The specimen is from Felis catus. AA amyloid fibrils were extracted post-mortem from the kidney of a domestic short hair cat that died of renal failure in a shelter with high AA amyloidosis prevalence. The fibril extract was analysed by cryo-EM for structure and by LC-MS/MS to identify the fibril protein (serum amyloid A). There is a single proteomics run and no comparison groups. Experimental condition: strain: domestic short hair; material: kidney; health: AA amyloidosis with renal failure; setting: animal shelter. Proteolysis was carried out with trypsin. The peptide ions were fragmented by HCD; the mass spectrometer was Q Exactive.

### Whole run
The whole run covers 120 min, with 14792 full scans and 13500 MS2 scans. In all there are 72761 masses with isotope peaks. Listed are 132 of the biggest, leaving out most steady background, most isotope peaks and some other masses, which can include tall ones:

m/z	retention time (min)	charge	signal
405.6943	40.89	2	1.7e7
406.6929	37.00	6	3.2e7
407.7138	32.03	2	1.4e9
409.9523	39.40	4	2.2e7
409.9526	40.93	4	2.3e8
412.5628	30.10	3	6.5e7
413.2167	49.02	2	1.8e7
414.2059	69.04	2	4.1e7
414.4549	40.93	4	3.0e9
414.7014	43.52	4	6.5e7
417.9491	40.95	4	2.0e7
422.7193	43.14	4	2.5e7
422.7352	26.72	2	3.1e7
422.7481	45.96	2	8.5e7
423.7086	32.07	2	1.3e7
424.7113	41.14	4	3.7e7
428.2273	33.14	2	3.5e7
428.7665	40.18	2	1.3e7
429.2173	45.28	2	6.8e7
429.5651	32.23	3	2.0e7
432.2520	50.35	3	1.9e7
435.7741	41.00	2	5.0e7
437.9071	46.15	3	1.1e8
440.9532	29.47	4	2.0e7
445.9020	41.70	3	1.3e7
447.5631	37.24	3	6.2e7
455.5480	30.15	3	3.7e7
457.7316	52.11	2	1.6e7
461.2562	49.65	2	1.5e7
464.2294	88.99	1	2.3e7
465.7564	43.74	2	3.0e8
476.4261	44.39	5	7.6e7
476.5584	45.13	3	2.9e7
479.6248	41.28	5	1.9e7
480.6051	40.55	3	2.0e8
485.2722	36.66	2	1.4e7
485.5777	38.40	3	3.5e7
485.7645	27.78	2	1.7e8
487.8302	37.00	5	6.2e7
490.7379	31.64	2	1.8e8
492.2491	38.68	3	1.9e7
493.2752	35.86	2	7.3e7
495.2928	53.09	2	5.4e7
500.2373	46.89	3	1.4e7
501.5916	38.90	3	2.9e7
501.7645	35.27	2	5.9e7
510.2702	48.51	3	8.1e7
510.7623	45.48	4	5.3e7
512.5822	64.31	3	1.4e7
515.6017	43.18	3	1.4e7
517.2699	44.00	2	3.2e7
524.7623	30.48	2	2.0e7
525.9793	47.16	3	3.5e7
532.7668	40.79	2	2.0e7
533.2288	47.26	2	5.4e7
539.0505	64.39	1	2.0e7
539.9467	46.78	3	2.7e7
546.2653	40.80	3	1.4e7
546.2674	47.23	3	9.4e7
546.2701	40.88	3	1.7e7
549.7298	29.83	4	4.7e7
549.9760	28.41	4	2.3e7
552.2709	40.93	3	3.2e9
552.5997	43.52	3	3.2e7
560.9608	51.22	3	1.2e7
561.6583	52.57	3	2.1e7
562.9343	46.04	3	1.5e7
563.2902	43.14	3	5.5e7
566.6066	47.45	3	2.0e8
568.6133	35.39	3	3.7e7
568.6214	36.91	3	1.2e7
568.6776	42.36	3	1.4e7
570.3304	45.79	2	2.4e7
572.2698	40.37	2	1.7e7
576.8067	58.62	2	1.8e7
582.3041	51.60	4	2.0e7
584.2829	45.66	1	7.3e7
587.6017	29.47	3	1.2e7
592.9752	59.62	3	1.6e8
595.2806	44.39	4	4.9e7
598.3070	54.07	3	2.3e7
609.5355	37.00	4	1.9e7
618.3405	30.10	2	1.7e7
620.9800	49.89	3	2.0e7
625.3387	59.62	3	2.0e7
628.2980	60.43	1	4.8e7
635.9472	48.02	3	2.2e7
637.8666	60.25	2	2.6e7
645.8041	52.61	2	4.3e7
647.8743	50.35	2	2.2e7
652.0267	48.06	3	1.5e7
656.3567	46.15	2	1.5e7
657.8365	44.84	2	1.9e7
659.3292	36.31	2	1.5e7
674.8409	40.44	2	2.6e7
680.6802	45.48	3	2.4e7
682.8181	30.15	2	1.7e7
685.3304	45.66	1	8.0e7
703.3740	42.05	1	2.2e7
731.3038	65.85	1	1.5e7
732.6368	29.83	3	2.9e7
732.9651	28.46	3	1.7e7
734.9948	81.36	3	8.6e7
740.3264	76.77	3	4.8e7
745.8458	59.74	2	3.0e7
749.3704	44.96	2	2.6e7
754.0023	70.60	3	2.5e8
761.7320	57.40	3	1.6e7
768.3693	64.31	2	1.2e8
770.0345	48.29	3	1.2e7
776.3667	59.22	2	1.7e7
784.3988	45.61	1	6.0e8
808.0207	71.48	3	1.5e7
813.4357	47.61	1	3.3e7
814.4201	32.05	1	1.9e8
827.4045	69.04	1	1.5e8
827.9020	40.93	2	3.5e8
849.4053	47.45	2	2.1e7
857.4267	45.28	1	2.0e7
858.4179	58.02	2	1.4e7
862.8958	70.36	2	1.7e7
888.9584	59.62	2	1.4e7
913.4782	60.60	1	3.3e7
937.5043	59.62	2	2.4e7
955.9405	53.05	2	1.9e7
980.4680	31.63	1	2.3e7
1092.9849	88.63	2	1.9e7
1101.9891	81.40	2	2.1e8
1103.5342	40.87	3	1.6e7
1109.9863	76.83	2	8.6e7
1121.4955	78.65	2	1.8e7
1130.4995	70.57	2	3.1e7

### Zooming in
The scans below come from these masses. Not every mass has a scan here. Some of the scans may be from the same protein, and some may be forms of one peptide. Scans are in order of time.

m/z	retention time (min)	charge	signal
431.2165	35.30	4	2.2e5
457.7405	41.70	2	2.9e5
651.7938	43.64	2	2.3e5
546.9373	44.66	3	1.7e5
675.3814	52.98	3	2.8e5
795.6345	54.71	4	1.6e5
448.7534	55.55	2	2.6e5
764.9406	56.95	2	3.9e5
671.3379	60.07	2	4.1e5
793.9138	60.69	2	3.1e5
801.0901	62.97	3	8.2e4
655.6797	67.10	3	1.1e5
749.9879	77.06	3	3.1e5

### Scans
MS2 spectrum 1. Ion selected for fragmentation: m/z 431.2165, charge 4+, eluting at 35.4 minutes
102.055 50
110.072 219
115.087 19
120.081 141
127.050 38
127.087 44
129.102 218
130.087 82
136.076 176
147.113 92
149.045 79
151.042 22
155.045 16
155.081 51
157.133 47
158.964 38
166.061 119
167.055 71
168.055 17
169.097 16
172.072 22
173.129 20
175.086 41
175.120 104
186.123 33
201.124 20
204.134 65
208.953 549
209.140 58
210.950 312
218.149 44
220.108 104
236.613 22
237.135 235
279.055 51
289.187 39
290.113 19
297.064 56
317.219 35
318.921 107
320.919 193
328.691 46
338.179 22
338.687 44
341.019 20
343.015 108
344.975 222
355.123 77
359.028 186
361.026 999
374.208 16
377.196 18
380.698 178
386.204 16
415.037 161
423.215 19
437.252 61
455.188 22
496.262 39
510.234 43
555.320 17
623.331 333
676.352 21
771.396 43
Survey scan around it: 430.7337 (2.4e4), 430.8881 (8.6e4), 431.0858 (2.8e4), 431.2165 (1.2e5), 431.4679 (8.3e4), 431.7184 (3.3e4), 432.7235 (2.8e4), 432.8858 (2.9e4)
Peaks accounted for:
* 147.113 = y1 +K
* 204.134 = y2 +G
* 317.219 = y3 +I
* 555.320 = y5 +TH
* 328.691 = y6++ +T
* 771.396 = y7 +D
* 386.204 = y7++
* 510.234 = b5
* 129.102 = y1-H2O
* 130.087 = y1-NH3
* 186.123 = y2-H2O
* 437.252 = y4-NH3
* 377.196 = y7-H2O++
* 155.045 = b2-H2O
* 102.055 = immonium E
* 110.072 = immonium H
Best hit: DGTHVVENVDTTHIGK
Chance of being right: 90%
Protein: Transglutaminase-like domain-containing protein (F13A1, A0ABI7ZQ87)

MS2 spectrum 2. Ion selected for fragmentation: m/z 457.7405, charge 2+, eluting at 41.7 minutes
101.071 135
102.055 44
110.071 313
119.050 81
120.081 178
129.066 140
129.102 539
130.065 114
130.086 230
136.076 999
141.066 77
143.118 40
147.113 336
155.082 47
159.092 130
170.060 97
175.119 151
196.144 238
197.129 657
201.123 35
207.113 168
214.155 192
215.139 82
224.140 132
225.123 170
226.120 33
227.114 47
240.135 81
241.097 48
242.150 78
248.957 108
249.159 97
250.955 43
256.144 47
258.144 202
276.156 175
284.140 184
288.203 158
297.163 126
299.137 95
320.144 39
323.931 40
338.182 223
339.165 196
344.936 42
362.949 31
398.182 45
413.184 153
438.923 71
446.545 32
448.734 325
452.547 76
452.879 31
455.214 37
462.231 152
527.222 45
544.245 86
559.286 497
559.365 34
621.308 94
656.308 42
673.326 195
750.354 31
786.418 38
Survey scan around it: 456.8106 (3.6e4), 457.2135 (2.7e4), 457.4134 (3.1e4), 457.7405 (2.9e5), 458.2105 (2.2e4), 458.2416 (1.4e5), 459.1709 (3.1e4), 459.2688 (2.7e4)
Peaks accounted for:
* 147.113 = y1 +K
* 276.156 = y2 +E
* 462.231 = y3 +W
* 559.286 = y4 +P
* 673.326 = y5 +N
* 786.418 = y6 +L
* 242.150 = b2 +QL
* 129.102 = y1-H2O
* 130.086 = y1-NH3
* 258.144 = y2-H2O
* 656.308 = y5-NH3
* 224.140 = b2-H2O
* 225.123 = b2-NH3
* 338.182 = b3-H2O
* 339.165 = b3-NH3
* 621.308 = b5-H2O
* 750.354 = b6-H2O
* 101.071 = a1
* 214.155 = a2
* 448.734 = p-H2O++
* 398.182 = int. NPW
* 413.184 = int. PWE
* 527.222 = int. NPWE
* 102.055 = immonium E
* 159.092 = immonium W
Best hit: QLNPWEK
Chance of being right: 99%
Protein: ATP synthase complex subunit 8 (ATPase8, Q7HLH2)

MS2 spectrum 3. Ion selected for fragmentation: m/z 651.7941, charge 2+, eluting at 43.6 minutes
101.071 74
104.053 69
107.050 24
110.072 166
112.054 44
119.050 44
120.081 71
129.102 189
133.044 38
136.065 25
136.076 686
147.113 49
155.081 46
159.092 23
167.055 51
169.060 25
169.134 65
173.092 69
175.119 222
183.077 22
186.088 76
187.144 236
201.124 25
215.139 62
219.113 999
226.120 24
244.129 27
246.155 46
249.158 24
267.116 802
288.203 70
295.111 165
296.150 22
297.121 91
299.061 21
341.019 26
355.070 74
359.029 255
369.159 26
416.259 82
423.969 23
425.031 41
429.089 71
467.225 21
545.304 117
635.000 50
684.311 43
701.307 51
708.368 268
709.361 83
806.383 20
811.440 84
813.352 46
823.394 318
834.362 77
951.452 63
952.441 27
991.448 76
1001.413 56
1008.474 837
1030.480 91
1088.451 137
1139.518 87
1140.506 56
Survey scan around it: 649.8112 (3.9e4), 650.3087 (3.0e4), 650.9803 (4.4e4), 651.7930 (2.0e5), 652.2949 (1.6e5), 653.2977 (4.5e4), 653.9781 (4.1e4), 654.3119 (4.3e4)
Peaks accounted for:
* 175.119 = y1 +R
* 288.203 = y2 +L
* 416.259 = y3 +Q
* 545.304 = y4 +E
* 708.368 = y5 +Y
* 823.394 = y6 +D
* 951.452 = y7 +Q
* 1008.474 = y8 +G
* 1139.518 = y9 +M
* 295.111 = b2 +YM
* 467.225 = y7-H2O++
* 991.448 = y8-NH3
* 267.116 = a2
* 186.088 = int. GQ
* 101.071 = immonium Q
* 104.053 = immonium M
* 136.076 = immonium Y
Best hit: YMGQDYEQLR
Chance of being right: 99%
Protein: Calpain-1 catalytic subunit (IARS1, A0ABI7ZY33)

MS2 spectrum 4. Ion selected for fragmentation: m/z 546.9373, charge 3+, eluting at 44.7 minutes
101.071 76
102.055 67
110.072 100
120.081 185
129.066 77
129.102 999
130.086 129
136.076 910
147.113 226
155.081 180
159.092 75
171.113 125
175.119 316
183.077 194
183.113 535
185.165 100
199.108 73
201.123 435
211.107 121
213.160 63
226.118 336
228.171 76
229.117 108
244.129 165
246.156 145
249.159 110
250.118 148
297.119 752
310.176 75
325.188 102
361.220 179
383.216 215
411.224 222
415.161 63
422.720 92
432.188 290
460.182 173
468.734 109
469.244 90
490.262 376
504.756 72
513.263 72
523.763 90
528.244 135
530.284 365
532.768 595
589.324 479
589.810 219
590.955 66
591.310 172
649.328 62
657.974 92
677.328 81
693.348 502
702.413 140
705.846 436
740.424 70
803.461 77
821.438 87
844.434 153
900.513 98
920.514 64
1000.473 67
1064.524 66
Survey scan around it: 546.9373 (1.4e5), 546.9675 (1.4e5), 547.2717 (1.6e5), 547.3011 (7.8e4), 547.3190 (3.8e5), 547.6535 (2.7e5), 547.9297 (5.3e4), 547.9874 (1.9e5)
Peaks accounted for:
* 147.113 = y1 +K
* 310.176 = y2 +Y
* 411.224 = y3 +T
* 591.310 = y10++
* 677.328 = y12++ +GD
* 705.846 = y13++ +G
* 229.117 = b2 +EV
* 129.102 = y1-H2O
* 130.086 = y1-NH3
* 211.107 = b2-H2O
* 102.055 = a1
* 201.123 = a2
* 136.076 = immonium Y
Best hit: EVGGDGIRDITDTYK
Chance of being right: 90%
Protein: Transglutaminase-like domain-containing protein (F13A1, A0ABI7ZQ87)
Probable second peptide in the scan: KVPQVSTPTLVEVSR (3+), giving y1 175.119, b2 228.171, y3 361.220, y4 490.262, y6 702.413, b7 740.424, y7 803.461, y8 900.513

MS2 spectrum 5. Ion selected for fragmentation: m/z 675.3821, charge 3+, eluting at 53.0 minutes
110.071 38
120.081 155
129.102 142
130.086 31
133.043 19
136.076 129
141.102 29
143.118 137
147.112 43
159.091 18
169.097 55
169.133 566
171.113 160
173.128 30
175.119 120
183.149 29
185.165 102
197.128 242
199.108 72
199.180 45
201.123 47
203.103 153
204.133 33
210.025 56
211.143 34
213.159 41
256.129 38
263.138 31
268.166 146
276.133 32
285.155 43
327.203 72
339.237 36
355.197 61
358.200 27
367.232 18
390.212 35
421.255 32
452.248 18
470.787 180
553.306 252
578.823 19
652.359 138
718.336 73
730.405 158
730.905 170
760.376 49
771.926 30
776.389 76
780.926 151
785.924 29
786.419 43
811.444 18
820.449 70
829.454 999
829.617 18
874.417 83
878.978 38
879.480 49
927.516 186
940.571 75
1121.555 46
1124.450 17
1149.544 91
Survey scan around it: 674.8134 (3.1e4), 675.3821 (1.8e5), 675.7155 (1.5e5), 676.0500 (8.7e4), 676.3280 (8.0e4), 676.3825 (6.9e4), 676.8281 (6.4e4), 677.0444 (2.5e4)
Peaks accounted for:
* 175.119 = y1 +R
* 421.255 = y7++
* 940.571 = y8 +V
* 470.787 = y8++
* 578.823 = y10++ +TD
* 652.359 = y11++ +F
* 730.405 = y13++ +GV
* 780.926 = y14++ +T
* 829.454 = y15++ +P
* 878.978 = y16++ +V
* 927.516 = y17++ +P
* 171.113 = b2 +VA
* 268.166 = b3 +P
* 367.232 = b4 +V
* 771.926 = y14-H2O++
* 820.449 = y15-H2O++
* 143.118 = a2
* 339.237 = a4
* 141.102 = int. AP-CO
* 169.097 = int. AP
* 169.133 = int. PV-CO
* 197.128 = int. PV
* 199.108 = int. PT
* 256.129 = int. PTG
* 355.197 = int. VPTG
* 452.248 = int. PVPTG
* 120.081 = immonium F
* 730.905 = y13++ iso1
* 879.480 = y16++ iso1
Best hit: VAPVPTGVFTDVPVSNIRR
Chance of being right: 99%
Protein: Acetyltransferase component of pyruvate dehydrogenase complex (DLAT, A0ABI7ZC99)

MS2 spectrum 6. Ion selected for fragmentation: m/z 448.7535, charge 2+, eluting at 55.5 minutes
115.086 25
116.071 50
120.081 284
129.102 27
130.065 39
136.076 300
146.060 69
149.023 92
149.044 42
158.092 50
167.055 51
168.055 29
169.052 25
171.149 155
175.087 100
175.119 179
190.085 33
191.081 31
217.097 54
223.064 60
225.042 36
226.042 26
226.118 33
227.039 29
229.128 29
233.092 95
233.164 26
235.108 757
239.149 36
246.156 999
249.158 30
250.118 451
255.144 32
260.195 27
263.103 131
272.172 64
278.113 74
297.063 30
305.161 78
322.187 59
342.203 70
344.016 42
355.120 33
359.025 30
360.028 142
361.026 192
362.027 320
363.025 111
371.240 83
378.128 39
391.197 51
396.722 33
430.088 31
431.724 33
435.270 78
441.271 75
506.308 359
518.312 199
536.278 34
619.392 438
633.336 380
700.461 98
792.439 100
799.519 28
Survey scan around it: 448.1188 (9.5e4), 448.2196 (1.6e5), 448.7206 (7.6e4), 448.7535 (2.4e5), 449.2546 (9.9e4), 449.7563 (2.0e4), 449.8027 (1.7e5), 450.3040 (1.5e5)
Peaks accounted for:
* 175.119 = y1 +R
* 322.187 = y2 +F
* 435.270 = y3 +I
* 506.308 = y4 +A
* 619.392 = y5 +L
* 278.113 = b2 +NY
* 391.197 = b3 +L
* 158.092 = y1-NH3
* 305.161 = y2-NH3
* 250.118 = a2
* 120.081 = immonium F
* 136.076 = immonium Y
Best hit: NYLAIFR
Chance of being right: 99%
Protein: Calpain-1 catalytic subunit (IARS1, A0ABI7ZY33)

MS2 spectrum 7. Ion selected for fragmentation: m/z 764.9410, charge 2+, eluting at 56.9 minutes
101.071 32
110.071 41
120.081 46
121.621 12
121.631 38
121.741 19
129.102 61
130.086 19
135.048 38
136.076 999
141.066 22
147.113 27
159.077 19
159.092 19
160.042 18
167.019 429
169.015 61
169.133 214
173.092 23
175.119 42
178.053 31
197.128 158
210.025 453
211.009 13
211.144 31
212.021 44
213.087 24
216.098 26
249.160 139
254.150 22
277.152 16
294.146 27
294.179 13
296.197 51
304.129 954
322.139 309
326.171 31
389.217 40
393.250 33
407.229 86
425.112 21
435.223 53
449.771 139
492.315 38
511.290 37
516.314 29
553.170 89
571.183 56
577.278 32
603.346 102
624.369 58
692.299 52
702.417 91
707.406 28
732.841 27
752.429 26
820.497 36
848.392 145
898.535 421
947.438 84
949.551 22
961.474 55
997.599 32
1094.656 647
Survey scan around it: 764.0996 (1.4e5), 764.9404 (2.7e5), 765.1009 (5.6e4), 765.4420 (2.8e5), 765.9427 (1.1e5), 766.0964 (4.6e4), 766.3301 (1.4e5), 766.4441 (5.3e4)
Peaks accounted for:
* 147.113 = y1 +K
* 516.314 = y4 +QLQ
* 603.346 = y5 +S
* 702.417 = y6 +V
* 898.535 = y8 +PV
* 449.771 = y8++
* 997.599 = y9 +V
* 1094.656 = y10 +P
* 159.077 = b2 +GT
* 322.139 = b3 +Y
* 435.223 = b4 +I
* 129.102 = y1-H2O
* 130.086 = y1-NH3
* 141.066 = b2-H2O
* 304.129 = b3-H2O
* 294.146 = a3
* 407.229 = a4
* 169.133 = int. PV-CO
* 197.128 = int. PV
* 211.144 = int. IP
* 216.098 = int. SQ
* 249.160 = int. YI-CO
* 277.152 = int. YI
* 294.179 = int. PVP
* 296.197 = int. VPV
* 393.250 = int. PVPV
* 492.315 = int. PVPVV
* 511.290 = int. PVVSQ
* 624.369 = int. PVVSQL
* 101.071 = immonium Q
* 136.076 = immonium Y
Best hit: GTYIPVPVVSQLQK
Chance of being right: 99%
Protein: Transglutaminase-like domain-containing protein (F13A1, A0ABI7ZQ87)

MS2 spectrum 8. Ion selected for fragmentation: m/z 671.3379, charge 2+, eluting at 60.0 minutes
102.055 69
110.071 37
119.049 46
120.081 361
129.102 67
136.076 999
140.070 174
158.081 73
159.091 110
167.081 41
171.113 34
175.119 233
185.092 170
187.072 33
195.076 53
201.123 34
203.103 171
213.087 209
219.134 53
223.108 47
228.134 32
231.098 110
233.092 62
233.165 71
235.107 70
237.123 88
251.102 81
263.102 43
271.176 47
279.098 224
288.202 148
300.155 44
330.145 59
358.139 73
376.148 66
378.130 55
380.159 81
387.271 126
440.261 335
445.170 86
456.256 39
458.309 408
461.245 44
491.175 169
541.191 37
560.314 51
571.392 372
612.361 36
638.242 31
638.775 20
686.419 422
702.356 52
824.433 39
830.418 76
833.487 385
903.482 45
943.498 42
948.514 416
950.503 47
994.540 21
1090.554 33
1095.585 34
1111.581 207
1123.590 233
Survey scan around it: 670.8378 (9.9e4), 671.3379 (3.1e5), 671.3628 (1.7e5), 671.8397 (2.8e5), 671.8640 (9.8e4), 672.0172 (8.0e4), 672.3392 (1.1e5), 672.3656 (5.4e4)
Peaks accounted for:
* 175.119 = y1 +R
* 288.202 = y2 +I
* 387.271 = y3 +V
* 458.309 = y4 +A
* 571.392 = y5 +I
* 686.419 = y6 +D
* 833.487 = y7 +F
* 948.514 = y8 +D
* 1111.581 = y9 +Y
* 231.098 = b2 +ET
* 271.176 = y2-NH3
* 213.087 = b2-H2O
* 376.148 = b3-H2O
* 491.175 = b4-H2O
* 638.242 = b5-H2O
* 102.055 = a1
* 203.103 = a2
* 171.113 = int. AV
* 235.107 = int. DF-CO
* 251.102 = int. YD-CO
* 263.102 = int. DF
* 279.098 = int. YD
* 300.155 = int. DIA
* 378.130 = int. DFD
* 541.191 = int. YDFD
* 120.081 = immonium F
* 136.076 = immonium Y
Best hit: ETYDFDIAVIR
Chance of being right: 99%
Protein: Coagulation factor X (F10, A0ABI7Y8P5)

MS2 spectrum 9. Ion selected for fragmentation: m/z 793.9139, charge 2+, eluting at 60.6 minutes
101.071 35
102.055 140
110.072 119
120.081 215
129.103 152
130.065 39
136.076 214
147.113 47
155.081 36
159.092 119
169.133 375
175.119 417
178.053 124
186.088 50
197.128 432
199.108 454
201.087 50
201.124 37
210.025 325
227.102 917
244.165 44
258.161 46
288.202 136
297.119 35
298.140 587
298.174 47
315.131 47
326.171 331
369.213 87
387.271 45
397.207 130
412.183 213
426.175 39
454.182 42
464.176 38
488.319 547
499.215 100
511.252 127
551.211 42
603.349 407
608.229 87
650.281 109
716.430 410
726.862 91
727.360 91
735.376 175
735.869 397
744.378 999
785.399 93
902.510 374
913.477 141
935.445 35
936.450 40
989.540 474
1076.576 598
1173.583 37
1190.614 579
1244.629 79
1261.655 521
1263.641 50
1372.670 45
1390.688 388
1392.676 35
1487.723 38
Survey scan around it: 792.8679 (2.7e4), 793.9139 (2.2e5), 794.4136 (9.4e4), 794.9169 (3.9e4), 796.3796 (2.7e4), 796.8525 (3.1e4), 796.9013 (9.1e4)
Peaks accounted for:
* 175.119 = y1 +R
* 288.202 = y2 +I
* 387.271 = y3 +V
* 488.319 = y4 +T
* 603.349 = y5 +D
* 716.430 = y6 +L
* 902.510 = y7 +W
* 989.540 = y8 +S
* 1076.576 = y9 +S
* 1190.614 = y10 +N
* 1261.655 = y11 +A
* 1390.688 = y12 +E
* 744.378 = y13++ +P
* 197.128 = b2 +VP
* 326.171 = b3 +E
* 397.207 = b4 +A
* 511.252 = b5 +N
* 1173.583 = y10-NH3
* 1244.629 = y11-NH3
* 735.376 = y13-H2O++
* 735.869 = y13-NH3++
* 169.133 = a2
* 298.174 = a3
* 369.213 = a4
* 785.399 = p-NH3++
* 186.088 = int. AN
* 199.108 = int. PE-CO
* 201.087 = int. EA
* 201.124 = int. TV
* 227.102 = int. PE
* 297.119 = int. EAN-H2O
* 298.140 = int. PEA
* 315.131 = int. EAN
* 412.183 = int. PEAN
* 499.215 = int. PEANS
* 102.055 = immonium E
* 159.092 = immonium W
Best hit: VPEANSSWLDTVIR
Chance of being right: 99%
Protein: Acetyltransferase component of pyruvate dehydrogenase complex (DLAT, A0ABI7ZC99)

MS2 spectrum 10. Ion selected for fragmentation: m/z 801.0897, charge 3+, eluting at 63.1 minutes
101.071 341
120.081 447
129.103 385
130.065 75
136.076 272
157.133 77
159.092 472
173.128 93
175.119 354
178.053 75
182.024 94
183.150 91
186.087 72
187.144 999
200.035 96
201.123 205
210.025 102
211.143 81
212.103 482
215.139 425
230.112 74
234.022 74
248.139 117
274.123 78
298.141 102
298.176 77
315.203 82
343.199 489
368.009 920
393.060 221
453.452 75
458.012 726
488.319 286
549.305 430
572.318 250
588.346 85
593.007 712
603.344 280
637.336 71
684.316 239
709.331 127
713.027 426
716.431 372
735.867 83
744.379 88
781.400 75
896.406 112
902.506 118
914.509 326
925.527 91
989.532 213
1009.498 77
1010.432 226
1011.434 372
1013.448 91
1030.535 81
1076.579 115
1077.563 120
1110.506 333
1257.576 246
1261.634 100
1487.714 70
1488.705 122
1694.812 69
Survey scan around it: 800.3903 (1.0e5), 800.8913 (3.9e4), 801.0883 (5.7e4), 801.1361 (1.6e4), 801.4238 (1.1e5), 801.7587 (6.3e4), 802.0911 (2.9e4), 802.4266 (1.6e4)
Compared with scan 9, the neutral mass is about 814.43 Da heavier. Recurring here: that scan's y4, y5, y6, y7, y8, y9, y11 and y13++.
Peaks accounted for:
* 175.119 = y1 +R
* 488.319 = y4 +TVI
* 603.344 = y5 +D
* 716.431 = y6 +L
* 902.506 = y7 +W
* 989.532 = y8 +S
* 1076.579 = y9 +S
* 1261.634 = y11 +AN
* 744.379 = y13++ +PE
* 230.112 = b3 +ASA
* 343.199 = b4 +L
* 914.509 = b9
* 735.867 = y13-NH3++
* 1077.563 = y19-H2O++
* 212.103 = b3-H2O
* 315.203 = a4
* 298.141 = int. PEA
* 159.092 = immonium W
Best hit: ASALAC[+57.0215]LKVPEANSSWLDTVIR
Chance of being right: 99%
Protein: Acetyltransferase component of pyruvate dehydrogenase complex (DLAT, A0ABI7ZC99)

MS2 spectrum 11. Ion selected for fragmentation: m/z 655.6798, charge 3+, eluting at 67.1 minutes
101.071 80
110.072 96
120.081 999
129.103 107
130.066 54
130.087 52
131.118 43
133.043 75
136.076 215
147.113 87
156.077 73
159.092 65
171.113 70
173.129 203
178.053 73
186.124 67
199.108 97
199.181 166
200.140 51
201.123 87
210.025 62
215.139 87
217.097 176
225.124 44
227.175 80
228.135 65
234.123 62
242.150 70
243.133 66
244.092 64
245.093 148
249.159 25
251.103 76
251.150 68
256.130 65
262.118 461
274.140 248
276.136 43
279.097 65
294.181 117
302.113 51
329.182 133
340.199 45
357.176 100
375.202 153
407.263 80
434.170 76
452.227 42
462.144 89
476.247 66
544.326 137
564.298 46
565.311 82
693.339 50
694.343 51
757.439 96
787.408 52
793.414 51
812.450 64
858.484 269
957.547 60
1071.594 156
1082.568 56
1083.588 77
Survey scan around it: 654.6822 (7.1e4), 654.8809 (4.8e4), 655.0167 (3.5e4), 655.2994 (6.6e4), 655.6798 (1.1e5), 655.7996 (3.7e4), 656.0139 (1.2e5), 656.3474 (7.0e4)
Peaks accounted for:
* 147.113 = y1 +K
* 294.181 = y2 +F
* 407.263 = y3 +L
* 544.326 = y4 +H
* 757.439 = y6 +NV
* 858.484 = y7 +T
* 957.547 = y8 +V
* 1071.594 = y9 +N
* 262.118 = b2 +FN
* 375.202 = b3 +L
* 129.103 = y1-H2O
* 130.087 = y1-NH3
* 787.408 = y13-NH3++
* 245.093 = b2-NH3
* 234.123 = a2
* 173.129 = int. VT-CO
* 200.140 = int. NL-CO
* 201.123 = int. VT
* 228.135 = int. NL
* 242.150 = int. LQ
* 244.092 = int. QD
* 251.103 = int. DY-CO
* 251.150 = int. HL
* 279.097 = int. DY
* 357.176 = int. LQD
* 452.227 = int. TNVH
* 101.071 = immonium Q
* 110.072 = immonium H
* 120.081 = immonium F
* 136.076 = immonium Y
Best hit: FNLQDYLNVTNVHLFK
Chance of being right: 99%
Protein: Transglutaminase-like domain-containing protein (F13A1, A0ABI7ZQ87)

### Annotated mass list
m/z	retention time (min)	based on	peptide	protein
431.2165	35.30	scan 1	DGTHVVENVDTTHIGK	F13A1
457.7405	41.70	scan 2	QLNPWEK	ATPase8
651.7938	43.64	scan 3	YMGQDYEQLR	IARS1
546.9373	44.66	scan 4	EVGGDGIRDITDTYK	F13A1
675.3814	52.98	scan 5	VAPVPTGVFTDVPVSNIRR	DLAT
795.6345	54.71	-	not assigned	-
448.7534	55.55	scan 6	NYLAIFR	IARS1
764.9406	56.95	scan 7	GTYIPVPVVSQLQK	F13A1
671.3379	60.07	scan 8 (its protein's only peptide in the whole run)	ETYDFDIAVIR	F10 (rests on one peptide)
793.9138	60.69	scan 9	VPEANSSWLDTVIR	DLAT
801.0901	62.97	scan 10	ASALAC[+57.0215]LKVPEANSSWLDTVIR	DLAT
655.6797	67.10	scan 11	FNLQDYLNVTNVHLFK	F13A1
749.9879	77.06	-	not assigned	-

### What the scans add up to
- Scans 1, 4, 7 and 11: 4 peptides of Transglutaminase-like domain-containing protein (F13A1, A0ABI7ZQ87). These scans cover residues 40-55, 115-128, 448-463 and 469-483 of its 761 residues.
- Scans 3 and 6: 2 peptides of Calpain-1 catalytic subunit (IARS1, A0ABI7ZY33). These scans cover residues 123-132 and 707-713 of its 802 residues.
- Scans 5, 9 and 10: 3 peptides of Acetyltransferase component of pyruvate dehydrogenase complex (DLAT, A0ABI7ZC99). These scans cover residues 412-430 and 483-504 of its 647 residues.